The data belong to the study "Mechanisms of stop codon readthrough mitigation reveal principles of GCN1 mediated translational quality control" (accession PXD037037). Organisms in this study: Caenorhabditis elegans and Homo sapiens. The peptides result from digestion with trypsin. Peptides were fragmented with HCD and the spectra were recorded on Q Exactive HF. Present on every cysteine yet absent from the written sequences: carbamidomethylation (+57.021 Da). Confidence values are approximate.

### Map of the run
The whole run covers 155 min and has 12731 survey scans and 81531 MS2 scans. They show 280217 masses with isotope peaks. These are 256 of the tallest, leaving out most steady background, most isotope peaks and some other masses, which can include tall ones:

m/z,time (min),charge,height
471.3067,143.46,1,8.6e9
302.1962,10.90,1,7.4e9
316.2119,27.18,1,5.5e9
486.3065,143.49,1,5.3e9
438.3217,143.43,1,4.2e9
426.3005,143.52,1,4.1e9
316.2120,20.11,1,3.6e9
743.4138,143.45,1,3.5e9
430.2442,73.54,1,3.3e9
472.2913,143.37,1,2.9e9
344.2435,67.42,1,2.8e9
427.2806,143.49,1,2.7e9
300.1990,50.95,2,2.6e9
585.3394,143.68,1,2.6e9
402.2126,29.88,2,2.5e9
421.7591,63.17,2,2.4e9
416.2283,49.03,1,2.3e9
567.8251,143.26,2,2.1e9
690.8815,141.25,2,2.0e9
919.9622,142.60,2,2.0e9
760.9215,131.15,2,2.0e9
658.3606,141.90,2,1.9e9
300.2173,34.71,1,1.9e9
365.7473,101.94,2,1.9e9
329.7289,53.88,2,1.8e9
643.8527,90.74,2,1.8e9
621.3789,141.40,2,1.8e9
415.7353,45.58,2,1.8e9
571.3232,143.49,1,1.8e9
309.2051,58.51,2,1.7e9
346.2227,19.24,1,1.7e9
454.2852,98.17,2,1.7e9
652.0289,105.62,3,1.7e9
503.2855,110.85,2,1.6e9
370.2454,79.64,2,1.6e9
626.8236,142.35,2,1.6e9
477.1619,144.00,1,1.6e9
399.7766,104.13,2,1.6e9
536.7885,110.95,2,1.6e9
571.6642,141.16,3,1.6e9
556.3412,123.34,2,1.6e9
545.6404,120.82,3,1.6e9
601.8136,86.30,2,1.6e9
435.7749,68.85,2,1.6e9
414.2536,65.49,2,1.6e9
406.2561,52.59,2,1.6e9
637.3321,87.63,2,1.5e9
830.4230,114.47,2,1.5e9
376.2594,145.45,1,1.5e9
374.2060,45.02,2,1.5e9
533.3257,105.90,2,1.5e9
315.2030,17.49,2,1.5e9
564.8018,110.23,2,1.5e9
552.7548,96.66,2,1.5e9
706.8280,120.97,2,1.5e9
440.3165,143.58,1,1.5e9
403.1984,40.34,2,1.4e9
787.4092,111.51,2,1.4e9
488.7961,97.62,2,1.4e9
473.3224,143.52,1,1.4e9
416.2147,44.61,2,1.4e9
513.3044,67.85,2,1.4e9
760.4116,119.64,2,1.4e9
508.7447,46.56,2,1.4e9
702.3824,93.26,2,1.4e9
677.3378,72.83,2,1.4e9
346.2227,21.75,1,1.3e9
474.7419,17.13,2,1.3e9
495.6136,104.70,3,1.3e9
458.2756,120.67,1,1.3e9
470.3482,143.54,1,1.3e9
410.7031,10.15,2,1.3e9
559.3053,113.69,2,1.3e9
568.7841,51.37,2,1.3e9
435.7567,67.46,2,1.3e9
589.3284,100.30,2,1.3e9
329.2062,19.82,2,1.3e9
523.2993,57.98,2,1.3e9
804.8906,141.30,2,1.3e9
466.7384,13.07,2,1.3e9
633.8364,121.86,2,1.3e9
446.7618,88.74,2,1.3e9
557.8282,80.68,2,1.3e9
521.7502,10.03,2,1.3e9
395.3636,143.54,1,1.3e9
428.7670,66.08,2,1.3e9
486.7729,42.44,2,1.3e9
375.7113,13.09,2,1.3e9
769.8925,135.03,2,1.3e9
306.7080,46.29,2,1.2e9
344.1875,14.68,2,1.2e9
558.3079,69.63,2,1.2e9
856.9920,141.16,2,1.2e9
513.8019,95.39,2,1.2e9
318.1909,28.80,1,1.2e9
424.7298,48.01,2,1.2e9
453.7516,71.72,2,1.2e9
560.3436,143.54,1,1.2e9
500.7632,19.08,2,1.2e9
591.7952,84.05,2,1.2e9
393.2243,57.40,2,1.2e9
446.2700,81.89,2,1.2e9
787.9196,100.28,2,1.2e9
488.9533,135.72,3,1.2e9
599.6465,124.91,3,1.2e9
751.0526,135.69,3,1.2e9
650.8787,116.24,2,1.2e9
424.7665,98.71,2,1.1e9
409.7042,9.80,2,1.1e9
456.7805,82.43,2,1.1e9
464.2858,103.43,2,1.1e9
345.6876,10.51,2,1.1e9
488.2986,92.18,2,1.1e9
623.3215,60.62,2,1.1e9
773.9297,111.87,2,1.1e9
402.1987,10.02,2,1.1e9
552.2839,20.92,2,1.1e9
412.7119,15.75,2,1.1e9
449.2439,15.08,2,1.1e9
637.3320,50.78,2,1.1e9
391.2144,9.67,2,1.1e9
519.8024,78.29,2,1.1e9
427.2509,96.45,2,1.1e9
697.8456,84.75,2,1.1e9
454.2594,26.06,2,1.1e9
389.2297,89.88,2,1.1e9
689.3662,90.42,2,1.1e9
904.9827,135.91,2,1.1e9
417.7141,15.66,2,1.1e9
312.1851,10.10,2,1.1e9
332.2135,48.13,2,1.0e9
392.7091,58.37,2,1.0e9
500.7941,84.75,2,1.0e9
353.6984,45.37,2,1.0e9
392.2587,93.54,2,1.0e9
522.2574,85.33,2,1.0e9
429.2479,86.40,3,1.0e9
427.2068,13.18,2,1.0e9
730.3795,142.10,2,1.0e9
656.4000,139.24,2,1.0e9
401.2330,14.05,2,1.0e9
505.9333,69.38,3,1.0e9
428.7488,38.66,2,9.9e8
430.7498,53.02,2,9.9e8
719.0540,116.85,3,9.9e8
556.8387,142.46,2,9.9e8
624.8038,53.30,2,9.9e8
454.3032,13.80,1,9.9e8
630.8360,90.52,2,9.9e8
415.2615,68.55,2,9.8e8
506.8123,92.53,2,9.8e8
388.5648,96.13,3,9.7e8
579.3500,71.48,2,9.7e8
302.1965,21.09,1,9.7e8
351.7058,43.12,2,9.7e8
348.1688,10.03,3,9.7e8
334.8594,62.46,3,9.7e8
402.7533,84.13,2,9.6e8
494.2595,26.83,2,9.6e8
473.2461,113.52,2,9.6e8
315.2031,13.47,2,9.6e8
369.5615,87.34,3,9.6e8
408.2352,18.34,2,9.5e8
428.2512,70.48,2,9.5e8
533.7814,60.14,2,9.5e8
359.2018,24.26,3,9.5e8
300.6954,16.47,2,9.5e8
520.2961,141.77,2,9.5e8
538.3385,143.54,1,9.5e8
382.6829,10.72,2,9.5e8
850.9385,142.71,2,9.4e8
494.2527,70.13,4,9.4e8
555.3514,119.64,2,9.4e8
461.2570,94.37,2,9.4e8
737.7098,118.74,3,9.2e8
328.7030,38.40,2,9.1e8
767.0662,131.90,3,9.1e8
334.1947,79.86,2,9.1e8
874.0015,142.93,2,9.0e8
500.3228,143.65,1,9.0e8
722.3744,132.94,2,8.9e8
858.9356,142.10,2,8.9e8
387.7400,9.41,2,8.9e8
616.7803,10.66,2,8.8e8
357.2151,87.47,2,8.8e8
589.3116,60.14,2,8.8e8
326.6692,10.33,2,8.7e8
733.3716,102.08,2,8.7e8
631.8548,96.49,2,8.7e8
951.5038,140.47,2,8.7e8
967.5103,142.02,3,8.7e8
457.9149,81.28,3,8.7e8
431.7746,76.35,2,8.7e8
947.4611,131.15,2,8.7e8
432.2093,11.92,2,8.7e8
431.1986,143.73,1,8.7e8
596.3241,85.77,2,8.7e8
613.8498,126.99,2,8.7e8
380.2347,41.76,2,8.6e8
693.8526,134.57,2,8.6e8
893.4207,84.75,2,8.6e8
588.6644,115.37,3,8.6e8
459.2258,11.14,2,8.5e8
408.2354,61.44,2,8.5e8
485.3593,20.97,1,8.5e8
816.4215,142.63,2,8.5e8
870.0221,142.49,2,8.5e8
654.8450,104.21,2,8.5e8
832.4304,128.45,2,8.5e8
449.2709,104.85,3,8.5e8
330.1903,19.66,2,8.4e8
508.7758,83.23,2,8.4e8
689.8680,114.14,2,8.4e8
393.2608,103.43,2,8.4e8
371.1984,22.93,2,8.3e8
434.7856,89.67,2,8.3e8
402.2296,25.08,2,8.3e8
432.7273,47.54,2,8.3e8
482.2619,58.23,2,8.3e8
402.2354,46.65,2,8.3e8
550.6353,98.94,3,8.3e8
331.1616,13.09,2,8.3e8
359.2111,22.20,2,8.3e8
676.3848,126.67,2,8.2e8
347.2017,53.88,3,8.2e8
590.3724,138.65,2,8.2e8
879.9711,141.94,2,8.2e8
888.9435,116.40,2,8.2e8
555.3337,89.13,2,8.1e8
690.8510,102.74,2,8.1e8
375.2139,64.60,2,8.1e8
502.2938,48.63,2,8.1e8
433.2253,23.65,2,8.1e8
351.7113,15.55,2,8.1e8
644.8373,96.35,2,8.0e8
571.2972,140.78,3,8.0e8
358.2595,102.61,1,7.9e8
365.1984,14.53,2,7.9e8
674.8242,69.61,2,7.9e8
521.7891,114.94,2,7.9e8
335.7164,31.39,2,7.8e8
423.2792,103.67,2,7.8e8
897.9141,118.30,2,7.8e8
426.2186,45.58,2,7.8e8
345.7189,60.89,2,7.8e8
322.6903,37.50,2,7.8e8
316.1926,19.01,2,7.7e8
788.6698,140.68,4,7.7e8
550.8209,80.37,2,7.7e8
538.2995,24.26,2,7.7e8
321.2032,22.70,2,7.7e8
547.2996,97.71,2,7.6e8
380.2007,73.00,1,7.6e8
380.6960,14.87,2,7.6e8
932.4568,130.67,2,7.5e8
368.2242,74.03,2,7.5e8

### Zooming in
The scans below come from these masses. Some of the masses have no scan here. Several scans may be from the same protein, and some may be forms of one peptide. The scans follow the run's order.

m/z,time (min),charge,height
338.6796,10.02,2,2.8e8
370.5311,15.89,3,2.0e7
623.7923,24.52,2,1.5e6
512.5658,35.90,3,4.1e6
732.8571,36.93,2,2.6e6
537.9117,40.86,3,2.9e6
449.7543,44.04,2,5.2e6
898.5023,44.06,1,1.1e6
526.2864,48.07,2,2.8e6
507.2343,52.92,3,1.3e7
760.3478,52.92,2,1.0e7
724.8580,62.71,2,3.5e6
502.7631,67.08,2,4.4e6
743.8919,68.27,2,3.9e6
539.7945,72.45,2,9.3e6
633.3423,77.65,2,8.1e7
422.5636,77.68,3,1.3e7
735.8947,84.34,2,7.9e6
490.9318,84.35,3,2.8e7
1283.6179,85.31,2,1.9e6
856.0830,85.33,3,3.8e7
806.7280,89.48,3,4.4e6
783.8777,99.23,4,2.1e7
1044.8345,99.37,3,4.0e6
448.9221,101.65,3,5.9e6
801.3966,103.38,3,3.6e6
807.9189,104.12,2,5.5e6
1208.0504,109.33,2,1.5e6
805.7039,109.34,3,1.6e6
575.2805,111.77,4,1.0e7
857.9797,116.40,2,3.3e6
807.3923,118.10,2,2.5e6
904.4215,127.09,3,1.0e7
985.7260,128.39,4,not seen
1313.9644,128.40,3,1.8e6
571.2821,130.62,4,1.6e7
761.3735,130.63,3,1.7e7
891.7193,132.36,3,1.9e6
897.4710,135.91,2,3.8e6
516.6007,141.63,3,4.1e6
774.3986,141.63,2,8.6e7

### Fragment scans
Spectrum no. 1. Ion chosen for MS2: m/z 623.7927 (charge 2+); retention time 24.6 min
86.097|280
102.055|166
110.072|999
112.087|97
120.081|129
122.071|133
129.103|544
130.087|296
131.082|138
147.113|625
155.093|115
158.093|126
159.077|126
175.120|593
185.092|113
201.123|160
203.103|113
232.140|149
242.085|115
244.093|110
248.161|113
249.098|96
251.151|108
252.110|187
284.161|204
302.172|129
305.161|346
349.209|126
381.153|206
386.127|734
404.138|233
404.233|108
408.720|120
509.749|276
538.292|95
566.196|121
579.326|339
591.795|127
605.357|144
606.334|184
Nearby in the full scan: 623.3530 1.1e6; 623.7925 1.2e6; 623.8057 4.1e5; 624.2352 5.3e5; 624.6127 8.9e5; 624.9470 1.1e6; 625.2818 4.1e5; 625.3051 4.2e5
Plausible peptides:
#1 HNM[Oxidation]IGDVDTTK (0.90)
Peak annotations: 86.10 imm. L/I, 110.07 imm. H, 129.10 y1-H2O, 130.09 y1-NH3, 147.11 y1, 248.16 y2, 252.11 b2, 349.21 y3, 591.80 parent-CH4SO^2+

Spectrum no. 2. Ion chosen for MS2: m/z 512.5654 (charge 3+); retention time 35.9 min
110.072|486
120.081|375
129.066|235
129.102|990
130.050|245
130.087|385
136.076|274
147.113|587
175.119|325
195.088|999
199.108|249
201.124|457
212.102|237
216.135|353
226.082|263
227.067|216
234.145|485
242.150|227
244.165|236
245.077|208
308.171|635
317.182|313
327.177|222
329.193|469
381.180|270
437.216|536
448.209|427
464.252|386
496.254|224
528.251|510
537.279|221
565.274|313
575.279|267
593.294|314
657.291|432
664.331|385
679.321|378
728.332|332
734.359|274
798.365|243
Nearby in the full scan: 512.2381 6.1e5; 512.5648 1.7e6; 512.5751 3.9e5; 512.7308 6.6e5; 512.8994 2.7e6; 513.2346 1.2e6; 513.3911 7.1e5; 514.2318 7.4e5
Plausible peptides:
#1 GHLEQNEAEFM[Oxidation]SK (0.99)
Peak annotations: 110.07 imm. H, 120.08 imm. F, 129.10 y1-H2O, 130.09 y1-NH3, 147.11 y1, 195.09 b2, 216.14 y2-H2O, 234.15 y2, 308.17 b3, 317.18 y3-CH4SO, 381.18 y3, 437.22 b4, 464.25 y4-CH4SO, 528.25 y4, 537.28 a5, 565.27 b5, 593.29 y5-CH4SO, 657.29 y5, 664.33 y6-CH4SO, 679.32 b6, 728.33 y6

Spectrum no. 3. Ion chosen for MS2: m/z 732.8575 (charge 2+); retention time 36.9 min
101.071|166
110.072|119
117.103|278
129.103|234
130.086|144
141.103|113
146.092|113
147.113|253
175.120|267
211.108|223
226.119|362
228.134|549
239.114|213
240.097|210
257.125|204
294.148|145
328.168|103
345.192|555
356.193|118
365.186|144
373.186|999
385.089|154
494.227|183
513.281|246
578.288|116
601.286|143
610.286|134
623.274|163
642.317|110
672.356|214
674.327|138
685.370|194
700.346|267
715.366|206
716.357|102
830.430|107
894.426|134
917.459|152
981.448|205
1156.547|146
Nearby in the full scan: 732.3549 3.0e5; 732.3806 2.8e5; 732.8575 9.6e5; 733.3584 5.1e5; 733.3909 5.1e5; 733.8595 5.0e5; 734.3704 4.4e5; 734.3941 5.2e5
Plausible peptides:
#1 VQQQSSALEEAM[Oxidation]K (0.99)
Peak annotations: 101.07 imm. Q, 129.10 y1-H2O, 130.09 y1-NH3, 147.11 y1, 211.11 b2-NH3, 228.13 b2, 294.15 y2, 356.19 b3, 365.19 y3, 494.23 y4, 610.29 y11-H2O^2+, 623.27 y5, 672.36 y6-CH4SO, 830.43 y8-CH4SO, 894.43 y8, 917.46 y9-CH4SO, 981.45 y9

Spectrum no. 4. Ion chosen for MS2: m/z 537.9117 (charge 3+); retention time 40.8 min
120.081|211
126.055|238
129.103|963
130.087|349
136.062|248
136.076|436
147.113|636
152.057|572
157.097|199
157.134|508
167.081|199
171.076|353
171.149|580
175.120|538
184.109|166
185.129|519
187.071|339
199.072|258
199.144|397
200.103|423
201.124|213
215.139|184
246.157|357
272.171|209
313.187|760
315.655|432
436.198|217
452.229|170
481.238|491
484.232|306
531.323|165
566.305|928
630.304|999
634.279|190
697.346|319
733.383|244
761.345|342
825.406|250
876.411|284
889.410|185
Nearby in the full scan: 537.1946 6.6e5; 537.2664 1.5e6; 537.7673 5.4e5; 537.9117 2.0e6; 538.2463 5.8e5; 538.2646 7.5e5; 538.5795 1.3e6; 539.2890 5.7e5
Plausible peptides:
#1 ESEGELSM[Oxidation]SDDRLK (0.90)
Peak annotations: 129.10 y1-H2O, 130.09 y1-NH3, 147.11 y1, 199.07 b2-H2O, 452.23 y8-CH4SO^2+, 484.23 y8^2+, 531.32 y4, 733.38 y6

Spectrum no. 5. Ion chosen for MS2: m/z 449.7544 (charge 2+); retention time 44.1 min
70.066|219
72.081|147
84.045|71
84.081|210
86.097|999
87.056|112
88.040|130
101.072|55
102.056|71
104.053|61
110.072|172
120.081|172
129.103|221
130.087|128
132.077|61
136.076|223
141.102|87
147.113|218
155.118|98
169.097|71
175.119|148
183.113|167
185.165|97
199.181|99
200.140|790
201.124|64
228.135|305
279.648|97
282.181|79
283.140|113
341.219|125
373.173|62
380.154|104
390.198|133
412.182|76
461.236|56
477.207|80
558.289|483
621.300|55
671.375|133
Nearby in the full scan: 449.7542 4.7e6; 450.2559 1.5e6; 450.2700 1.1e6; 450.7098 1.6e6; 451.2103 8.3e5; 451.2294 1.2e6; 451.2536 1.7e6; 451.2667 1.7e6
Plausible peptides:
#1 NLLPANEK (0.99)
Peak annotations: 70.07 imm. P, 84.05 imm. E-H2O, 84.08 imm. K-NH3, 86.10 imm. L/I, 87.06 a1, 102.06 imm. E, 129.10 y1-H2O, 130.09 y1-NH3, 141.10 internal PA-CO, 147.11 y1, 169.10 internal PA, 200.14 a2, 228.14 b2, 279.65 y5^2+, 282.18 internal LPA, 283.14 internal PAN, 341.22 b3, 373.17 y3-NH3, 390.20 y3, 412.18 internal PANE, 461.24 y4, 558.29 y5, 671.38 y6

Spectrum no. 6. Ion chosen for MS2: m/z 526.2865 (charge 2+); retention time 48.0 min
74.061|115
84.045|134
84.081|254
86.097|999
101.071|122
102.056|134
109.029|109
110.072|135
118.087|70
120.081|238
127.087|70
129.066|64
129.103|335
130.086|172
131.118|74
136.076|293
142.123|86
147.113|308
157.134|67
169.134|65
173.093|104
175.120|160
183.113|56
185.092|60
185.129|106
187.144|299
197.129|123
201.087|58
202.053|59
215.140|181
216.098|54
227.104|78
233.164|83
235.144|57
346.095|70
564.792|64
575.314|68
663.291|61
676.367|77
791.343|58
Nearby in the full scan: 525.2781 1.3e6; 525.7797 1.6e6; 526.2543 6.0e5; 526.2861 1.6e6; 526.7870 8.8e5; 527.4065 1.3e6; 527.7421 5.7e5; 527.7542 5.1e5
Plausible peptides: none found

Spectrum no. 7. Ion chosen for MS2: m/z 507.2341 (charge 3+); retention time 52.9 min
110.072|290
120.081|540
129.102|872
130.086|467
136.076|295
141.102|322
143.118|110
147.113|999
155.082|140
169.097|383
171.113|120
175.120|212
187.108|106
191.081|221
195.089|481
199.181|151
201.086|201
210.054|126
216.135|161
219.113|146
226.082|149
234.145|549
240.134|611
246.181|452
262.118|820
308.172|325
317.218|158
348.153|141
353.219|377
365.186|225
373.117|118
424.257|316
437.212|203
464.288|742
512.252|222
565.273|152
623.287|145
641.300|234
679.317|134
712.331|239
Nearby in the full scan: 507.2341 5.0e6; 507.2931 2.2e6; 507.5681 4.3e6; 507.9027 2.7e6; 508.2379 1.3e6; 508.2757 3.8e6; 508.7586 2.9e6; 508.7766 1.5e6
Relative to scan 2, the neutral mass is about 15.99 Da lighter. Shared peaks include that scan's b2, b3, b4, b5, b6, y1 and y2. Moved by the same mass: that scan's y3 to 365.19, y4 to 512.25, y5 to 641.30, y6 to 712.33.
Plausible peptides:
#1 GHLEQNEAEFMSK (0.99)
Peak annotations: 110.07 imm. H, 120.08 imm. F, 129.10 y1-H2O, 130.09 y1-NH3, 147.11 y1, 195.09 b2, 201.09 internal EA, 216.14 y2-H2O, 219.11 b4^2+, 234.15 y2, 308.17 b3, 348.15 y3-NH3, 365.19 y3, 437.21 b4, 512.25 y4, 565.27 b5, 623.29 y5-H2O, 641.30 y5, 679.32 b6, 712.33 y6

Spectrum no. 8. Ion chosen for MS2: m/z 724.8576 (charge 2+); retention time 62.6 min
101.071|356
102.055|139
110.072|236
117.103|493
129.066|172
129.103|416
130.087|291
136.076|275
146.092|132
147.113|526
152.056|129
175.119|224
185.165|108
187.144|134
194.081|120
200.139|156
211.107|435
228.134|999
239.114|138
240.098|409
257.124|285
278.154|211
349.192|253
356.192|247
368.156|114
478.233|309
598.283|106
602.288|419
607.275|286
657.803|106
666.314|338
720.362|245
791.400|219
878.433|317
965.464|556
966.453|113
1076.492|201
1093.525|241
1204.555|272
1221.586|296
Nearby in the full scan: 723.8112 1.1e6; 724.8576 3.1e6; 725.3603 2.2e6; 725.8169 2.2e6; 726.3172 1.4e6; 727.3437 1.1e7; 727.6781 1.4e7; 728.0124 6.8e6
Compared with scan 3, the neutral mass is about 16.00 Da lighter. Shared peaks include that scan's b2, b3 and y1. Moved by the same mass: that scan's y2 to 278.15, y3 to 349.19, y4 to 478.23, y5 to 607.28, y8 to 878.43.
Plausible peptides:
#1 VQQQSSALEEAMK (0.99)
Peak annotations: 101.07 imm. Q, 102.06 imm. E, 129.10 y1-H2O, 130.09 y1-NH3, 147.11 y1, 200.14 a2, 211.11 b2-NH3, 228.13 b2, 257.12 internal QQ, 278.15 y2, 349.19 y3, 356.19 b3, 478.23 y4, 602.29 y11-H2O^2+, 607.28 y5, 666.31 y12-H2O^2+, 720.36 y6, 791.40 y7, 878.43 y8, 965.46 y9, 1076.49 y10-NH3, 1093.53 y10, 1204.56 y11-NH3, 1221.59 y11

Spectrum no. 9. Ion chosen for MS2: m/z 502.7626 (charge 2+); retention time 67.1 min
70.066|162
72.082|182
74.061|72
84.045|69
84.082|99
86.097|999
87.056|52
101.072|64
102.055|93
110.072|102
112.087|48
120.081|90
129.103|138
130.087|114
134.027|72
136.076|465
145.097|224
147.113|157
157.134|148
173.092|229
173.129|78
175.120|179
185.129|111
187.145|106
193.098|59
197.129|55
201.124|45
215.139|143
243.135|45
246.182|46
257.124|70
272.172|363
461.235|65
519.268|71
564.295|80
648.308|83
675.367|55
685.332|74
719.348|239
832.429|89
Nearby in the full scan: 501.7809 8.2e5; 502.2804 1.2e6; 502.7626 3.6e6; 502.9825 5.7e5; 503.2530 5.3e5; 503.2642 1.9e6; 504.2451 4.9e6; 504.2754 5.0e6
Plausible peptides:
#1 TAIAEAWSR (0.99)
Peak annotations: 74.06 a1, 84.05 imm. E-H2O, 86.10 imm. L/I, 102.06 imm. E, 112.09 imm. R-NH3, 145.10 a2, 173.09 b2, 175.12 y1, 519.27 y4, 648.31 y5, 719.35 y6, 832.43 y7

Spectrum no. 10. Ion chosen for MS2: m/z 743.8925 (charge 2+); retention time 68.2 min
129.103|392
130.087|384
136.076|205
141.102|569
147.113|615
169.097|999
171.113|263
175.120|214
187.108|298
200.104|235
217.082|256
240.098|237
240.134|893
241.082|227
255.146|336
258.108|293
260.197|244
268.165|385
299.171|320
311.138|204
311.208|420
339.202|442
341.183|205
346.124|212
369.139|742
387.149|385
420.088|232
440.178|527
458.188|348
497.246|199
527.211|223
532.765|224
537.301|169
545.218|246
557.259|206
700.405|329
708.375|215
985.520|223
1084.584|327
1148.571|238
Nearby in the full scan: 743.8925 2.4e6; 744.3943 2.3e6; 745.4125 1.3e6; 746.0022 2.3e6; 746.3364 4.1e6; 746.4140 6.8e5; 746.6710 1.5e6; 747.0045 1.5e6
Plausible peptides:
#1 APAVVM[Oxidation]EHVNYIK (0.98)
Peak annotations: 129.10 y1-H2O, 130.09 y1-NH3, 136.08 imm. Y, 141.10 a2, 147.11 y1, 169.10 b2, 240.13 b3, 260.20 y2, 268.17 internal PAV, 311.21 a4, 339.20 b4, 532.77 b10^2+, 537.30 y4, 708.38 y12^2+, 1084.58 y9-CH4SO, 1148.57 y9

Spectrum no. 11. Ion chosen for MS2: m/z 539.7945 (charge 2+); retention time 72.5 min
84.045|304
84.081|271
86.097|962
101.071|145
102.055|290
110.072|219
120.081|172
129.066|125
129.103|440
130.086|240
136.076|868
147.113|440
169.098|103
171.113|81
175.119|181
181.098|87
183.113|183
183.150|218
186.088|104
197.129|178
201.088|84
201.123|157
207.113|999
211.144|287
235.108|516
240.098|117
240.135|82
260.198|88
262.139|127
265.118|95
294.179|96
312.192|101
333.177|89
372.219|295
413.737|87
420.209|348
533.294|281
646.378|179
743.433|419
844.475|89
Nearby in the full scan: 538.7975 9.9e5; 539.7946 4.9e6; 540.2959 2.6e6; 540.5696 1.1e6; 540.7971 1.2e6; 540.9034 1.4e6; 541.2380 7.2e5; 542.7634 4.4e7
Plausible peptides:
#1 AYTPLISADK (0.99)
Peak annotations: 84.08 imm. K-NH3, 86.10 imm. L/I, 129.10 y1-H2O, 130.09 y1-NH3, 136.08 imm. Y, 147.11 y1, 183.11 internal IS-H2O, 183.15 internal PL-CO, 201.12 internal IS, 207.11 a2, 211.14 internal PL, 235.11 b2, 262.14 y2, 265.12 internal YT, 294.18 internal TPL-H2O, 312.19 internal TPL, 333.18 y3, 372.22 y7^2+, 413.74 y8-H2O^2+, 420.21 y4, 533.29 y5, 646.38 y6, 743.43 y7, 844.48 y8

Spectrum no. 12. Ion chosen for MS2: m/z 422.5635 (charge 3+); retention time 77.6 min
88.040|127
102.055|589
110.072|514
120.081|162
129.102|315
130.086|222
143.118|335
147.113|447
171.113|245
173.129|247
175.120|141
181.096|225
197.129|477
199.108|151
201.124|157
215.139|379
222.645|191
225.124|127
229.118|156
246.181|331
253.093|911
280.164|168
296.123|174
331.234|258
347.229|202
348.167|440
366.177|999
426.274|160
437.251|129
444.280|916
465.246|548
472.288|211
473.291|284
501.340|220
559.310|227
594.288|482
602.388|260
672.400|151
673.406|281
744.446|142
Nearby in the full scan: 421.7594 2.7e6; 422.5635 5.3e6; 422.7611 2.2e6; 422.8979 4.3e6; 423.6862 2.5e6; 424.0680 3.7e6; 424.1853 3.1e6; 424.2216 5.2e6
Plausible peptides:
#1 HDIVEIDPTVK (0.99)
Peak annotations: 88.04 imm. D, 102.06 imm. E, 110.07 imm. H, 129.10 y1-H2O, 130.09 y1-NH3, 147.11 y1, 171.11 internal PT-CO, 173.13 internal TV-CO, 181.10 internal PT-H2O, 199.11 internal PT, 201.12 internal TV, 222.65 y4^2+, 229.12 internal DI, 246.18 y2, 253.09 b2, 347.23 y3, 348.17 b3-H2O, 366.18 b3, 426.27 y4-H2O, 437.25 a4, 444.28 y4, 465.25 b4, 559.31 y5, 594.29 b5, 672.40 y6

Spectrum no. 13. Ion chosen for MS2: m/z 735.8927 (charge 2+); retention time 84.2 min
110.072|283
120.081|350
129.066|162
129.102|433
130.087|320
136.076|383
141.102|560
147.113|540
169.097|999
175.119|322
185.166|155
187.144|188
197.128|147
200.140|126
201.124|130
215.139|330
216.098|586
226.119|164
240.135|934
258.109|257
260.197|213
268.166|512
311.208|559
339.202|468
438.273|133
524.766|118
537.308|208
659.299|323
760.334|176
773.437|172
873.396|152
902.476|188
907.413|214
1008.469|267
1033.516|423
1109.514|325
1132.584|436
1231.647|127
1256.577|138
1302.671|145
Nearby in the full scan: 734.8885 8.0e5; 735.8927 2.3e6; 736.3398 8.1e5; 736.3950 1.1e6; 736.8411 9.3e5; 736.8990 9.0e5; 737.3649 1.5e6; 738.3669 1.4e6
Compared with scan 10, the neutral mass is about 16.00 Da lighter. Shared peaks include that scan's b2, b3, b4, y1, y2 and y4. Shifted by that mass, divided by the ion's charge: scan 10's b10^2+ to 524.77, y9 to 1132.58.
Plausible peptides:
#1 APAVVMEHVNYIK (0.99)
Peak annotations: 110.07 imm. H, 129.10 y1-H2O, 130.09 y1-NH3, 136.08 imm. Y, 141.10 a2, 147.11 y1, 169.10 b2, 240.14 b3, 260.20 y2, 268.17 internal PAV, 311.21 a4, 339.20 b4, 438.27 b5, 524.77 b10^2+, 537.31 y4, 773.44 y6, 902.48 y7, 1033.52 y8, 1132.58 y9, 1231.65 y10

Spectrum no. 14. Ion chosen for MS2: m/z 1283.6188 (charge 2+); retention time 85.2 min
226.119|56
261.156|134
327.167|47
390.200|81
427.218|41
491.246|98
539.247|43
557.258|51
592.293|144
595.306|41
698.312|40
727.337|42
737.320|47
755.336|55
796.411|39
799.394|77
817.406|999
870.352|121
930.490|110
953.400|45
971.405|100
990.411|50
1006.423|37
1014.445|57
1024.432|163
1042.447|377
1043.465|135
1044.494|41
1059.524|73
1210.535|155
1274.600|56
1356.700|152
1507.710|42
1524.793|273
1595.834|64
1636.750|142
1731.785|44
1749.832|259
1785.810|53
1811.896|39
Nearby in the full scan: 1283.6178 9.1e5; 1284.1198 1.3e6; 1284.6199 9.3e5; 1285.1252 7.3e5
Plausible peptides:
#1 GSGISESHDTAPAPTVEIPQTTEGGK (0.90)
Peak annotations: 226.12 internal PQ, 261.16 y3, 327.17 internal PQT, 390.20 y4, 427.22 internal PTVE, 491.25 y5, 557.26 internal PQTTE, 592.29 y6, 595.31 internal PAPTVE, 727.34 a8, 737.32 b8-H2O, 755.34 b8, 799.39 y8-H2O, 817.41 y8, 870.35 b9, 930.49 y9, 953.40 b10-H2O, 971.41 b10, 1014.45 a11, 1024.43 b11-H2O, 1042.45 b11, 1059.52 y10, 1210.54 b13, 1274.60 parent-H2O^2+, 1356.70 y13, 1507.71 b16, 1524.79 y15, 1595.83 y16, 1636.75 b17, 1749.83 b18, 1811.90 y18

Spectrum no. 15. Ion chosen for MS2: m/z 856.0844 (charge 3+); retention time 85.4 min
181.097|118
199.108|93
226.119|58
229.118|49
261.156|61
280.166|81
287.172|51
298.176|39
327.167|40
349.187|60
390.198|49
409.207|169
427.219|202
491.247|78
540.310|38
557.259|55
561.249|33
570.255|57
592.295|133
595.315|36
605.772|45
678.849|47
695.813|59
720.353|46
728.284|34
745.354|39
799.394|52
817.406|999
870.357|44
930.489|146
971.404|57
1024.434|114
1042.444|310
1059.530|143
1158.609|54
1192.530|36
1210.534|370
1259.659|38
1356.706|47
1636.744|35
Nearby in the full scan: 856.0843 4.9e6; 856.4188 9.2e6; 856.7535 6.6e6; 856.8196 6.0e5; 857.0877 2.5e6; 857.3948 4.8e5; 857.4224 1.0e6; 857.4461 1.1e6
The same neutral mass as scan 14, at another charge and at about the same time. The peaks in common include that scan's y3, y4, y5, y6, y8, y9, y10 and y13.
Plausible peptides:
#1 GSGISESHDTAPAPTVEIPQTTEGGK (0.99)
Peak annotations: 181.10 internal PT-H2O, 199.11 internal PT, 226.12 internal PQ, 229.12 internal VE, 261.16 y3, 280.17 internal PTV-H2O, 298.18 internal PTV, 327.17 internal PQT, 390.20 y4, 409.21 y8^2+, 427.22 internal PTVE, 491.25 y5, 557.26 internal PQTTE, 561.25 b12-H2O^2+, 570.26 b12^2+, 592.30 y6, 605.77 b13^2+, 678.85 y13^2+, 695.81 b15-H2O^2+, 720.35 y7, 745.35 b16-H2O^2+, 799.39 y8-H2O, 817.41 y8, 870.36 b9, 930.49 y9, 971.40 b10, 1024.43 b11-H2O, 1042.44 b11, 1059.53 y10, 1158.61 y11, 1192.53 b13-H2O, 1210.53 b13, 1259.66 y12, 1356.71 y13, 1636.74 b17

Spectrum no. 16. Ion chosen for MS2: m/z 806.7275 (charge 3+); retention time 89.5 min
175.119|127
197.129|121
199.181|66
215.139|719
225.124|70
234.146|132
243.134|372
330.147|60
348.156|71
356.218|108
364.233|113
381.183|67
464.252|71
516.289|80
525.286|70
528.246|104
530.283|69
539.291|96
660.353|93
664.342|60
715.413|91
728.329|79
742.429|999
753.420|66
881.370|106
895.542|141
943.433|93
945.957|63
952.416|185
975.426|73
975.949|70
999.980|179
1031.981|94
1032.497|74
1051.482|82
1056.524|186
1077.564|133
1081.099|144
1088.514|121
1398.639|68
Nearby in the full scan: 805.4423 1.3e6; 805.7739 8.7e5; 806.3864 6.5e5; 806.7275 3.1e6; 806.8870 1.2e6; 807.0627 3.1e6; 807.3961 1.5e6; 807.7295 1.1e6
Compared with scan 2, this peptide measures about 882.49 Da heavier. The peaks in common include scan 2's y2, y3, y4 and y6. Moved by the same mass: that scan's b2 to 1077.56 (b9 here).
Plausible peptides:
#1 EILLEERGHLEQNEAEFM[Oxidation]SK (0.90)
Peak annotations: 215.14 a2, 225.12 b2-H2O, 234.15 y2, 243.13 b2, 330.15 internal AEF-H2O, 348.16 internal AEF, 356.22 b3, 381.18 y3, 464.25 y4-CH4SO, 528.25 y4, 530.28 b9-H2O^2+, 539.29 b9^2+, 660.35 b11^2+, 728.33 y6, 943.43 y16-CH4SO^2+, 945.96 b16^2+, 975.43 y16^2+, 999.98 y17-CH4SO^2+, 1031.98 y17^2+, 1056.52 y18-CH4SO^2+, 1077.56 b9, 1088.51 y18^2+

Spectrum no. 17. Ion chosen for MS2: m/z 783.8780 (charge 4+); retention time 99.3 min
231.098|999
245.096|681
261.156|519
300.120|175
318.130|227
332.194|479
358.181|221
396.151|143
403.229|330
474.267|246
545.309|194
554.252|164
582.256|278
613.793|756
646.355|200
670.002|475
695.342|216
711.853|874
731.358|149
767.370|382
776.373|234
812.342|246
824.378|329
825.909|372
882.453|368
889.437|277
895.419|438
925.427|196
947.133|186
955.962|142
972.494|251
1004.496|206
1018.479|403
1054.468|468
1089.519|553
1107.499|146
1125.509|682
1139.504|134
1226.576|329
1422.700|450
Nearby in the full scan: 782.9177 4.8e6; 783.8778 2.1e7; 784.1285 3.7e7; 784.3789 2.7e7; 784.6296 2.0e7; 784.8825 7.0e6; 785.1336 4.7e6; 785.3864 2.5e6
Plausible peptides:
#1 TESVEEHIEAPM[Oxidation]IVEPVHAENETAAAAGGK (0.99)
Peak annotations: 231.10 b2, 245.10 internal PM[Oxidation], 261.16 y3, 300.12 b3-H2O, 318.13 b3, 332.19 y4, 358.18 internal PM[Oxidation]I, 396.15 internal EEH, 403.23 y5, 474.27 y6, 545.31 y7, 554.25 b10-H2O^2+, 613.79 y13^2+, 646.36 y8, 670.00 y20^3+, 711.85 y15^2+, 767.37 y16-H2O^2+, 776.37 y16^2+, 812.34 b7, 825.91 y17^2+, 882.45 y18^2+, 889.44 y10, 895.42 b16-H2O^2+, 925.43 b8, 955.96 y19^2+, 972.49 y20-CH4SO^2+, 1004.50 y20^2+, 1018.48 y11, 1054.47 b9, 1089.52 y12, 1107.50 b10-H2O, 1125.51 b10, 1226.58 y13, 1422.70 y15

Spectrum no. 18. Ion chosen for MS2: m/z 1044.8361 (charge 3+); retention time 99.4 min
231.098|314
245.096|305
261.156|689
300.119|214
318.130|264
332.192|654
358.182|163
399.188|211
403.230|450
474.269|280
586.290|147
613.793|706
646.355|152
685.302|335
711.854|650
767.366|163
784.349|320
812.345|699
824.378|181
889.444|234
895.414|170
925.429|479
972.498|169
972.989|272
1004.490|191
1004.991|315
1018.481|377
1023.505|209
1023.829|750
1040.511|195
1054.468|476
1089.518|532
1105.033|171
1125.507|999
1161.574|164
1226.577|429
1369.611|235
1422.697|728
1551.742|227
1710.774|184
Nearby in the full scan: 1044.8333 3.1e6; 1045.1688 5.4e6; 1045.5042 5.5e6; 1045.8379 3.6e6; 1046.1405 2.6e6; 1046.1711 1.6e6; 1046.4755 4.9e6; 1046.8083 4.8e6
Same neutral mass as scan 17, at another charge and at about the same time. Shared peaks include that scan's y10, y11, y12, y13, y13^2+, y15, y15^2+ and y20^2+.
Plausible peptides:
#1 TESVEEHIEAPM[Oxidation]IVEPVHAENETAAAAGGK (0.99)
Peak annotations: 231.10 b2, 245.10 internal PM[Oxidation], 261.16 y3, 300.12 b3-H2O, 318.13 b3, 332.19 y4, 358.18 internal PM[Oxidation]I, 399.19 b4-H2O, 403.23 y5, 474.27 y6, 586.29 internal PM[Oxidation]IVE, 613.79 y13^2+, 646.36 y8, 685.30 b12^2+, 711.85 y15^2+, 767.37 y16-H2O^2+, 784.35 a7, 812.35 b7, 889.44 y10, 895.41 b16-H2O^2+, 925.43 b8, 972.50 y20-CH4SO^2+, 1004.49 y20^2+, 1004.99 y20^2+ isotope, 1018.48 y11, 1023.51 parent-CH4SO^3+, 1054.47 b9, 1089.52 y12, 1125.51 b10, 1226.58 y13, 1422.70 y15, 1551.74 y16, 1710.77 b15

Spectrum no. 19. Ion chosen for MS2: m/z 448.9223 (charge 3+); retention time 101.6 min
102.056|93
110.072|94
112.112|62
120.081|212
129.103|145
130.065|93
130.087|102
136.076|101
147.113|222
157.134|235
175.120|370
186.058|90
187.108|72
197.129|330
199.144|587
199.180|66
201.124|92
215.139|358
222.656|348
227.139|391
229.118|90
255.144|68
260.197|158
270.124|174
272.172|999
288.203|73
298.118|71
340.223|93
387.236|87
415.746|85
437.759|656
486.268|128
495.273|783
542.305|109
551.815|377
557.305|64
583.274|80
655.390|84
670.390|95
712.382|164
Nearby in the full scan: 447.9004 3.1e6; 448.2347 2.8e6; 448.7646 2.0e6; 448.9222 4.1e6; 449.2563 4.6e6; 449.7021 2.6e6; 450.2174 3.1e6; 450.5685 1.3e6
Plausible peptides:
#1 ELIDTTLDRIR (0.65)
#2 EIIDTTLDRIR (0.35)
Peak annotations, taking the likeliest candidate: 102.06 a1, 175.12 y1, 201.12 internal ID-CO, 215.14 a2, 222.66 y3^2+, 229.12 internal ID, 288.20 y2, 387.24 y6^2+, 437.76 y7^2+, 486.27 y8-H2O^2+, 495.27 y8^2+, 542.31 y4-NH3, 551.82 y9^2+, 655.39 y5-NH3

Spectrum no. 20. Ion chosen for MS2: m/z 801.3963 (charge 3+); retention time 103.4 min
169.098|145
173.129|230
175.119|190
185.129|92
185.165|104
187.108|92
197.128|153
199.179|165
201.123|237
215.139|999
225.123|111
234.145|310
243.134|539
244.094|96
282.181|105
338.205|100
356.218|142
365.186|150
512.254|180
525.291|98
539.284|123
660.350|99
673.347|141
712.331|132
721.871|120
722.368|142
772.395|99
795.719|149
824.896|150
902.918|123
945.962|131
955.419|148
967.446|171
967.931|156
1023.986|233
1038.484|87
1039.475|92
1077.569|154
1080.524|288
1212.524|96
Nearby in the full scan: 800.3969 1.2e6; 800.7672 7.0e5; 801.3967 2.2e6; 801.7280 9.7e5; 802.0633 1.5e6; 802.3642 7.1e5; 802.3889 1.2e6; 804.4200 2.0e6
Compared with scan 16, the neutral mass is about 15.99 Da lighter. The peaks in common include that scan's b2, b3, b9, b9^2+, b11^2+, b16^2+ and y2. Moved by the same mass, divided by the ion's charge: scan 16's y3 to 365.19, y4 to 512.25, y6 to 712.33, y16^2+ to 967.45, y17^2+ to 1023.99.
Plausible peptides:
#1 EILLEERGHLEQNEAEFMSK (0.99)
Peak annotations: 215.14 a2, 225.12 b2-H2O, 234.15 y2, 243.13 b2, 244.09 internal NE, 338.21 b3-H2O, 356.22 b3, 365.19 y3, 512.25 y4, 539.28 b9^2+, 660.35 b11^2+, 712.33 y6, 772.40 b13-H2O^2+, 795.72 parent-NH3^3+, 902.92 y15^2+, 945.96 b16^2+, 955.42 y8, 967.45 y16^2+, 1023.99 y17^2+, 1077.57 b9, 1080.52 y18^2+, 1212.52 y10

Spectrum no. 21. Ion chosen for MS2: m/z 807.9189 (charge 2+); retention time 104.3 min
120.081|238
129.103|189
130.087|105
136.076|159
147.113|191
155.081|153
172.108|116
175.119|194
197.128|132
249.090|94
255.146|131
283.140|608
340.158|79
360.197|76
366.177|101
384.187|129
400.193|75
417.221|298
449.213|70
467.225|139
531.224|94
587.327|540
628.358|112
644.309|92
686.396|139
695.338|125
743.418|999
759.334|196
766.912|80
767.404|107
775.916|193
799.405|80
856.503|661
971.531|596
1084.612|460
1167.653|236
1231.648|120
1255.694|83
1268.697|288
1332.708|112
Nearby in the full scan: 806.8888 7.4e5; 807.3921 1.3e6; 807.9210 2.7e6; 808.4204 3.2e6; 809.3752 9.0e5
Plausible peptides:
#1 PGQTM[Oxidation]LDIGVGIGGGAR (0.99)
Peak annotations: 155.08 b2, 175.12 y1, 249.09 internal TM[Oxidation], 255.15 a3, 283.14 b3, 360.20 y4, 366.18 b4-H2O, 384.19 b4, 400.19 y5-NH3, 417.22 y5, 467.23 b5-CH4SO, 531.22 b5, 587.33 y7, 644.31 b6, 686.40 y8, 695.34 b7-CH4SO, 743.42 y9, 759.33 b7, 775.92 parent-CH4SO^2+, 799.41 parent-NH3^2+, 856.50 y10, 971.53 y11, 1084.61 y12, 1167.65 y13-CH4SO, 1231.65 y13, 1268.70 y14-CH4SO, 1332.71 y14

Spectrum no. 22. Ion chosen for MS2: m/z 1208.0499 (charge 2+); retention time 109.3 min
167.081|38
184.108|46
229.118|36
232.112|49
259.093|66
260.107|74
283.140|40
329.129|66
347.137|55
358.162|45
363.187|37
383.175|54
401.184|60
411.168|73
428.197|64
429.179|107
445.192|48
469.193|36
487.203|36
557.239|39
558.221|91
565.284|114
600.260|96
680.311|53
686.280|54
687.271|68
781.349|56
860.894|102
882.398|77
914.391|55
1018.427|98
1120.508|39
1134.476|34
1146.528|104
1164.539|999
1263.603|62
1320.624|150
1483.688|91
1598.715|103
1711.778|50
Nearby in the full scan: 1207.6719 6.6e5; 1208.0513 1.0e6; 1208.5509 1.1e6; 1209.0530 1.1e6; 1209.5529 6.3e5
Plausible peptides:
#1 QMSVEELDYGVPGQTTDTTTDK (0.99)
Peak annotations: 229.12 internal VE, 232.11 a2, 259.09 internal EE, 260.11 b2, 283.14 internal PGQ, 329.13 b3-H2O, 347.14 b3, 358.16 internal VEE, 363.19 y3, 428.20 b4-H2O, 429.18 b4-NH3, 445.19 internal SVEE, 487.20 internal EELD, 557.24 b5-H2O, 558.22 b5-NH3, 565.28 y5, 600.26 internal PGQTTD, 680.31 y6, 686.28 b6-H2O, 687.27 b6-NH3, 781.35 y7, 882.40 y8, 914.39 b8-H2O, 1134.48 b10-H2O, 1146.53 y11-H2O, 1164.54 y11, 1263.60 y12, 1320.62 y13, 1483.69 y14, 1598.72 y15, 1711.78 y16

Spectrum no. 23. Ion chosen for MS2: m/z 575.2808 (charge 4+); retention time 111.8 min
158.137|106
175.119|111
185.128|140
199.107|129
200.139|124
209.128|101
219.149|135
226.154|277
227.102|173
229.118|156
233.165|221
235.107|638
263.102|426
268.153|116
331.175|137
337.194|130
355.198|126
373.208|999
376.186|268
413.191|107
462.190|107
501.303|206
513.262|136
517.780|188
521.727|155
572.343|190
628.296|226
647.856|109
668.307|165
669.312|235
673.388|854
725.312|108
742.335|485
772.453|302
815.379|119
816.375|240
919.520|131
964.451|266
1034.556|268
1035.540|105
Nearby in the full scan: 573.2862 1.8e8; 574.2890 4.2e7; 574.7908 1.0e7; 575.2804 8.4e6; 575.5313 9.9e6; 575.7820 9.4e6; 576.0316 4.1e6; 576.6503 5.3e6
Plausible peptides:
#1 KPTADDNM[Oxidation]DFLDFVTAKPEK (0.99)
Peak annotations: 199.11 internal PT, 200.14 internal AK, 209.13 b2-NH3, 226.15 b2, 227.10 internal PE, 229.12 internal LD, 235.11 internal DF-CO, 263.10 internal DF, 337.19 y6^2+, 355.20 y3-H2O, 373.21 y3, 376.19 internal DFL, 501.30 y4, 513.26 b5, 517.78 y9^2+, 572.34 y5, 628.30 b6, 647.86 y11^2+, 673.39 y6, 725.31 b7-NH3, 742.34 b7, 772.45 y7, 919.52 y8, 1034.56 y9

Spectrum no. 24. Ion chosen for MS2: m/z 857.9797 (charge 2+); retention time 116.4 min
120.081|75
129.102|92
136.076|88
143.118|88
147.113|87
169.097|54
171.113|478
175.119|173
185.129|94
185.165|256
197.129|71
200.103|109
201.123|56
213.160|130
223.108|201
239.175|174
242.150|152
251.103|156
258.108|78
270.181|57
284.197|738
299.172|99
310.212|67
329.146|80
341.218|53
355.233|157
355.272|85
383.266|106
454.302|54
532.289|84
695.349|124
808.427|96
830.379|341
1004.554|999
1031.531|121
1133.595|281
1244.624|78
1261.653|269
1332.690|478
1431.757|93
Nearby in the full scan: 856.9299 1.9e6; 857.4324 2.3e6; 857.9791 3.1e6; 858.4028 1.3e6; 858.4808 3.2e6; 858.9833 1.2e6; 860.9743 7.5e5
Plausible peptides:
#1 VALVAQEPVLYNGSVR (0.99)
Peak annotations: 136.08 imm. Y, 143.12 a2, 171.11 b2, 175.12 y1, 185.13 internal AL, 185.17 internal LV-CO, 197.13 internal PV, 200.10 internal AQ, 213.16 internal LV, 258.11 internal QE, 284.20 b3, 299.17 internal VAQ, 310.21 internal PVL, 329.15 internal AQE, 355.23 internal ALVA, 355.27 a4, 383.27 b4, 454.30 b5, 532.29 y5, 695.35 y6, 808.43 y7, 1004.55 y9, 1133.60 y10, 1244.62 y11-NH3, 1261.65 y11, 1332.69 y12, 1431.76 y13

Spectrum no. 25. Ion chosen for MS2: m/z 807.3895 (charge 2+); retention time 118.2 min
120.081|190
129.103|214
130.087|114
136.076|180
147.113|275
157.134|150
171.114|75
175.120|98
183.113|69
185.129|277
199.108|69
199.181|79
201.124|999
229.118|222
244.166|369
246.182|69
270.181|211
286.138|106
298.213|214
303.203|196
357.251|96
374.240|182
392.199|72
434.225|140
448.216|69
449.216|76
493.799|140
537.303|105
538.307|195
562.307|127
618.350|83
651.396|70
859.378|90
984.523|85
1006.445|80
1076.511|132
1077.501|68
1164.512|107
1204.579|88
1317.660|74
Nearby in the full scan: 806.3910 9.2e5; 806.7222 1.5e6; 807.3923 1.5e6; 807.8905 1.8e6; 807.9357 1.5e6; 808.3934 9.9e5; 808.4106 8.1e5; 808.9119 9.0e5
Plausible peptides:
#1 DIGDASAYTQ[Deamidated]YALPK (0.70)
Peak annotations: 129.10 y1-H2O, 130.09 y1-NH3, 136.08 imm. Y, 147.11 y1, 201.12 a2, 229.12 b2, 244.17 y2, 286.14 b3, 357.25 y3

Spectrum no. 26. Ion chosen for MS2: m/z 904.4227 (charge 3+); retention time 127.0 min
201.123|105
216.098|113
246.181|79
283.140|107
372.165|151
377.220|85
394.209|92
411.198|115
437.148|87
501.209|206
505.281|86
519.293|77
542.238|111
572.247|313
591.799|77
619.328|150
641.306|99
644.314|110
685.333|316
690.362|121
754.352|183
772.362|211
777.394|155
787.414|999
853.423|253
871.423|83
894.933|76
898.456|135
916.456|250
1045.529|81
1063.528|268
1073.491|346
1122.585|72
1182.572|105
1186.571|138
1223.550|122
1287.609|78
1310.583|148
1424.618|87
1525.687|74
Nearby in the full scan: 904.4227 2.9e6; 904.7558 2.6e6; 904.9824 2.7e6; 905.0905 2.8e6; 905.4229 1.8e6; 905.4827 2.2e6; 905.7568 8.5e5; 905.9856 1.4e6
Plausible peptides:
#1 AYHEALSVSDITNSCFEPANQMVK (0.99)
Peak annotations: 201.12 internal LS, 216.10 internal TN, 246.18 y2, 283.14 internal PAN, 372.17 b3, 377.22 y3, 394.21 y7^2+, 411.20 internal PANQ, 437.15 internal CFE, 501.21 b4, 505.28 y4, 542.24 internal PANQM, 572.25 b5, 619.33 y5, 641.31 internal PANQMV, 644.31 b12^2+, 685.33 b6, 690.36 y6, 754.35 b7-H2O, 772.36 b7, 787.41 y7, 853.42 b8-H2O, 871.42 b8, 898.46 y8-H2O, 916.46 y8, 1045.53 y9-H2O, 1063.53 y9, 1073.49 b10, 1186.57 b11, 1223.55 y10, 1287.61 b12, 1310.58 y11, 1424.62 y12, 1525.69 y13

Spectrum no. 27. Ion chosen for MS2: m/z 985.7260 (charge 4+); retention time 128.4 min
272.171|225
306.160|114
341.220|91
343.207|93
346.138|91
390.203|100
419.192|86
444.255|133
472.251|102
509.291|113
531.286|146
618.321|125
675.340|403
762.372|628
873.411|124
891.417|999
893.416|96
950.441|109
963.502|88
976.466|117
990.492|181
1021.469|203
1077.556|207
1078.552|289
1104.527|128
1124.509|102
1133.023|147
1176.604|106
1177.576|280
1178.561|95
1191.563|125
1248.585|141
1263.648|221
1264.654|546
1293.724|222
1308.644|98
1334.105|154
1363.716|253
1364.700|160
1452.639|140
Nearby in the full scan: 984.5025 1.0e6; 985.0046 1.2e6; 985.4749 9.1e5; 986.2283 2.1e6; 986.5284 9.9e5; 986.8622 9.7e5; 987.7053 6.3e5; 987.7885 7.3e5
Plausible peptides:
#1 LLNTTAENAGTSVTETAAETVRDTETASNVESGSSTAPR at M+1 (0.90)
Peak annotations: 272.17 y2, 341.22 b3, 343.21 y3, 444.26 y4, 472.25 internal TVRD, 531.29 y5, 618.32 y6, 675.34 y7, 762.37 y8, 873.41 y9-H2O, 891.42 y9, 990.49 y10, 1104.53 y11, 1124.51 y22-NH3^2+, 1133.02 y22^2+, 1191.56 y12, 1334.11 y26^2+

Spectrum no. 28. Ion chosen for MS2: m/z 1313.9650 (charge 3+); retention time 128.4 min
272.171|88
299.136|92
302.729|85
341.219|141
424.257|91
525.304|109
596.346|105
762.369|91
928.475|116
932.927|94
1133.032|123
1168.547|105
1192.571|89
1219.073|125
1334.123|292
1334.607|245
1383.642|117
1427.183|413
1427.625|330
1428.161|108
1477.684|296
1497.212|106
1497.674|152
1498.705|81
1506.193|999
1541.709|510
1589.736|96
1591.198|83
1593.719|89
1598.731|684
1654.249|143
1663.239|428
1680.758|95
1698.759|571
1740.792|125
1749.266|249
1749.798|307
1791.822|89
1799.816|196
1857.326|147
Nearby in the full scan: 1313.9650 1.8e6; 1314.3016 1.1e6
Plausible peptides:
#1 LLNTTAENAGTSVTETAAETVRDTETASNVESGSSTAPR at M+1 (0.90)
Peak annotations: 272.17 y2, 341.22 b3, 424.26 b4-H2O, 525.30 b5-H2O, 596.35 b6-H2O, 762.37 y8, 928.48 b9, 932.93 y18^2+, 1133.03 y22^2+, 1168.55 y23^2+, 1219.07 y24^2+, 1334.12 y26^2+, 1383.64 y27^2+, 1427.18 y28^2+, 1477.68 y29^2+, 1497.21 y30-H2O^2+, 1497.67 y30-NH3^2+, 1506.19 y30^2+, 1541.71 y31^2+, 1589.74 y32-H2O^2+, 1593.72 y16, 1598.73 y32^2+, 1654.25 y33-H2O^2+, 1663.24 y33^2+, 1698.76 y34^2+, 1740.79 y35-NH3^2+, 1749.27 y35^2+, 1799.82 y36^2+

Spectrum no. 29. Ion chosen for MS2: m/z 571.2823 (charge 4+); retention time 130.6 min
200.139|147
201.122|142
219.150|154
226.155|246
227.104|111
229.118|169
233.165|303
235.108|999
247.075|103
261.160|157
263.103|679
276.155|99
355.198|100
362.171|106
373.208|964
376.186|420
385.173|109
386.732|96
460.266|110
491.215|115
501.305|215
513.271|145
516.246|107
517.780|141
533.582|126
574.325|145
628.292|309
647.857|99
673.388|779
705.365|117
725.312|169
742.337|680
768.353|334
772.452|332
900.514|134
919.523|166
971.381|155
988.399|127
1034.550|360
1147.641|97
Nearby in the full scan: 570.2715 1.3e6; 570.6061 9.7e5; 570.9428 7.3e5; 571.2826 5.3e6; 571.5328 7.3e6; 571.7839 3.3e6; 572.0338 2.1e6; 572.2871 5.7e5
Against scan 23, the neutral mass is about 15.99 Da lighter. Shared peaks include that scan's y3, y4, y6, y7, y8, y9, y9^2+ and y11^2+.
Plausible peptides:
#1 KPTADDNMDFLDFVTAKPEK (0.99)
Peak annotations: 200.14 internal AK, 201.12 internal VT, 226.16 b2, 227.10 internal PE, 229.12 internal LD, 233.17 internal FL-CO, 235.11 internal DF-CO, 247.08 internal MD, 261.16 internal FL, 263.10 internal DF, 276.16 y2, 355.20 y3-H2O, 362.17 internal DFV, 373.21 y3, 376.19 internal DFL, 385.17 internal PTAD, 386.73 y7^2+, 460.27 y8^2+, 491.22 internal DFLD, 501.31 y4, 513.27 b5, 517.78 y9^2+, 574.33 y10^2+, 628.29 b6, 647.86 y11^2+, 673.39 y6, 705.37 y12^2+, 725.31 b7-NH3, 742.34 b7, 772.45 y7, 919.52 y8, 971.38 b9-NH3, 988.40 b9, 1034.55 y9, 1147.64 y10

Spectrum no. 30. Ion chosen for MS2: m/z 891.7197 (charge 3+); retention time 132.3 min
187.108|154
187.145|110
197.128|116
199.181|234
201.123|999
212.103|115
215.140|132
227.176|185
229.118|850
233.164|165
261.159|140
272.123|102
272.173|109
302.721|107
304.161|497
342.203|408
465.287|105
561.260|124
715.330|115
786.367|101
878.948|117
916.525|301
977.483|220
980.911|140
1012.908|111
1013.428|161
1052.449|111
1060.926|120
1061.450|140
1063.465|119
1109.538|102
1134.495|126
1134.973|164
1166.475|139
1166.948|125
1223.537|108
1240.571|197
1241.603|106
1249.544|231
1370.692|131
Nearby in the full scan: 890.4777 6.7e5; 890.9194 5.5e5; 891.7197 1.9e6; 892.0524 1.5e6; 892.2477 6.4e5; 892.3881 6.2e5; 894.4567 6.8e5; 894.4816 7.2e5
Plausible peptides:
#1 DIIFCAGLMDSHGENYAAM[Oxidation]AADER (0.90)
Peak annotations: 199.18 internal II-CO, 201.12 a2, 227.18 internal II, 229.12 b2, 233.16 internal IF-CO, 261.16 internal IF, 304.16 y2, 342.20 b3, 561.26 y5, 786.37 y8-CH4SO, 1012.91 y19^2+, 1013.43 y9, 1166.48 y21^2+, 1223.54 b11, 1249.54 y12-CH4SO

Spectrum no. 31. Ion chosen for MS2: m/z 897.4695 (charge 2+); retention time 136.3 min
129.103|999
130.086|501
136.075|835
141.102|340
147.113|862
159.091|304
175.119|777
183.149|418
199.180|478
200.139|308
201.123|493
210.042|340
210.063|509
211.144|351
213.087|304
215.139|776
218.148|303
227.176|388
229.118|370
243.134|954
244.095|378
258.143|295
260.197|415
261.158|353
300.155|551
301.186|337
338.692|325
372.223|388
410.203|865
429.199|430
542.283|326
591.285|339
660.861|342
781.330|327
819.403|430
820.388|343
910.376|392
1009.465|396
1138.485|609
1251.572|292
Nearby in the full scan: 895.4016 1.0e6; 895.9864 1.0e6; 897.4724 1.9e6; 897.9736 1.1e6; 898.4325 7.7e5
Plausible peptides: unknown

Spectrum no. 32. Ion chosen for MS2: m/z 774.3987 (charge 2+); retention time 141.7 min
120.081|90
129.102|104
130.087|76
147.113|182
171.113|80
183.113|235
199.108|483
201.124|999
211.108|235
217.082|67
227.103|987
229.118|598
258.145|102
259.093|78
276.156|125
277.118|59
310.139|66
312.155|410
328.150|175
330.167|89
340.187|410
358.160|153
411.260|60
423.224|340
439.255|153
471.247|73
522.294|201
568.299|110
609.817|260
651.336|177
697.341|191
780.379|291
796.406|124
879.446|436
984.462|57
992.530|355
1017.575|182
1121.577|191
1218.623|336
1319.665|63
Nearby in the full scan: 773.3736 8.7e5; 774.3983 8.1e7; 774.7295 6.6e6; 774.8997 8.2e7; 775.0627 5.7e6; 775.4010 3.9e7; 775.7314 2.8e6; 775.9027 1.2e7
Plausible peptides:
#1 EVTPEIVEEVFEK (0.99)
Peak annotations: 120.08 imm. F, 129.10 y1-H2O, 130.09 y1-NH3, 147.11 y1, 171.11 internal TP-CO, 199.11 internal TP, 201.12 a2, 211.11 b2-H2O, 227.10 internal PE, 229.12 b2, 258.15 y2-H2O, 259.09 internal EE, 276.16 y2, 277.12 internal FE, 310.14 internal TPE-H2O, 312.16 b3-H2O, 328.15 internal TPE, 330.17 b3, 340.19 internal PEI, 358.16 internal VEE, 423.22 y3, 439.26 internal PEIV, 471.25 internal EIVE, 522.29 y4, 568.30 internal PEIVE, 609.82 y10^2+, 651.34 y5, 697.34 internal PEIVEE, 780.38 y6, 879.45 y7, 992.53 y8, 1121.58 y9, 1218.62 y10, 1319.67 y11

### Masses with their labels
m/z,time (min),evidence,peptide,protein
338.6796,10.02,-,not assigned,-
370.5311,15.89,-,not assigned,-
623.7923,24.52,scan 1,HNM[Oxidation]IGDVDTTK,Lipase_3 domain-containing protein (Q23196)
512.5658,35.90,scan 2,GHLEQNEAEFM[Oxidation]SK,pmt-2
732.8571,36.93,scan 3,VQQQSSALEEAM[Oxidation]K,cars-1
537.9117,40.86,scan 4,ESEGELSM[Oxidation]SDDRLK,cars-1
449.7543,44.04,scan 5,NLLPANEK,rbm-34
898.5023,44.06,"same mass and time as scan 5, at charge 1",NLLPANEK,rbm-34
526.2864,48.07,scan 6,not assigned,-
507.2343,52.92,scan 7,GHLEQNEAEFMSK,pmt-2
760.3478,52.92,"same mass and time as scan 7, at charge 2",GHLEQNEAEFMSK,pmt-2
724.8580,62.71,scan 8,VQQQSSALEEAMK,cars-1
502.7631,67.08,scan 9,TAIAEAWSR,tba-2
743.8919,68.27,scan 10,APAVVM[Oxidation]EHVNYIK,Nucleolar protein 16 (A0A4V0IJD5)
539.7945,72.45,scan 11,AYTPLISADK,a variant or close relative of tba-2
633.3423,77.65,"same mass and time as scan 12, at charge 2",HDIVEIDPTVK,Nucleolar protein 16 (A0A4V0IJD5)
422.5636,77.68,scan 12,HDIVEIDPTVK,Nucleolar protein 16 (A0A4V0IJD5)
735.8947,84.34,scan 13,APAVVMEHVNYIK,Nucleolar protein 16 (A0A4V0IJD5)
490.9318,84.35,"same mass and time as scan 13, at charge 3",APAVVMEHVNYIK,Nucleolar protein 16 (A0A4V0IJD5)
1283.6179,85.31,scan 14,GSGISESHDTAPAPTVEIPQTTEGGK,Nucleolar protein 16 (A0A4V0IJD5)
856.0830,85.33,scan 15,GSGISESHDTAPAPTVEIPQTTEGGK,Nucleolar protein 16 (A0A4V0IJD5)
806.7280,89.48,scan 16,EILLEERGHLEQNEAEFM[Oxidation]SK,pmt-2
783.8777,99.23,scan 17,TESVEEHIEAPM[Oxidation]IVEPVHAENETAAAAGGK,Nucleolar protein 16 (A0A4V0IJD5)
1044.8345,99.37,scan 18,TESVEEHIEAPM[Oxidation]IVEPVHAENETAAAAGGK,Nucleolar protein 16 (A0A4V0IJD5)
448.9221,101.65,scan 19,ELIDTTLDRIR (I or L uncertain),a variant or close relative of tba-2
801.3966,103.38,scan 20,EILLEERGHLEQNEAEFMSK,pmt-2
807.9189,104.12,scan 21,PGQTM[Oxidation]LDIGVGIGGGAR,pmt-2
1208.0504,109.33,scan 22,QMSVEELDYGVPGQTTDTTTDK,Nucleolar protein 16 (A0A4V0IJD5)
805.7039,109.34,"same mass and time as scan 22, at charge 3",QMSVEELDYGVPGQTTDTTTDK,Nucleolar protein 16 (A0A4V0IJD5)
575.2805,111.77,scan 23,KPTADDNM[Oxidation]DFLDFVTAKPEK,Nucleolar protein 16 (A0A4V0IJD5)
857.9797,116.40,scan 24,VALVAQEPVLYNGSVR,haf-2
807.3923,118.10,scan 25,DIGDASAYTQ[Deamidated]YALPK (uncertain),"rps-26, if the peptide is right"
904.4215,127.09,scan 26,AYHEALSVSDITNSCFEPANQMVK,tba-2
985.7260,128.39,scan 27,LLNTTAENAGTSVTETAAETVRDTETASNVESGSSTAPR at M+1,haf-2
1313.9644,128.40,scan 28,LLNTTAENAGTSVTETAAETVRDTETASNVESGSSTAPR at M+1,haf-2
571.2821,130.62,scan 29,KPTADDNMDFLDFVTAKPEK,Nucleolar protein 16 (A0A4V0IJD5)
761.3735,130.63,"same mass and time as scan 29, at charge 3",KPTADDNMDFLDFVTAKPEK,Nucleolar protein 16 (A0A4V0IJD5)
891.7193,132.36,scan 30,DIIFCAGLMDSHGENYAAM[Oxidation]AADER,Nucleolar protein 16 (A0A4V0IJD5)
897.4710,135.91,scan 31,not assigned,-
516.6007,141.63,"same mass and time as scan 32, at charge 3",EVTPEIVEEVFEK,Nucleolar protein 16 (A0A4V0IJD5)
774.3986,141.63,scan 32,EVTPEIVEEVFEK,Nucleolar protein 16 (A0A4V0IJD5)

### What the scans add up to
- Scans 2, 7, 16, 20 and 21: 3 peptides of Phosphoethanolamine N-methyltransferase 2 (pmt-2, Q22993). These scans cover residues 224-240 and 380-399 of its 437 residues.
- Scans 3, 4 and 8: 2 peptides of Cysteine--tRNA ligase, cytoplasmic (cars-1, O76618). These scans cover residues 316-328 and 461-474 of its 909 residues.
- Scans 9, 11, 19 and 26: 4 peptides of Tubulin alpha-2 chain (tba-2, P34690) or of its close relatives.
- Scans 10, 12, 13, 14, 15, 17, 18, 22, 23, 29, 30 and 32: 8 peptides of Nucleolar protein 16 (CELE_F49E2.5, A0A4V0IJD5). These scans cover residues 819-868, 893-905, 983-1008, 1029-1050, 1154-1164, 1179-1191 and 1217-1240 of its 1285 residues.
- Scans 24, 27 and 28: 2 peptides of ABC-type antigen peptide transporter (haf-2, O02086). These scans cover residues 152-190 and 604-619 of its 773 residues.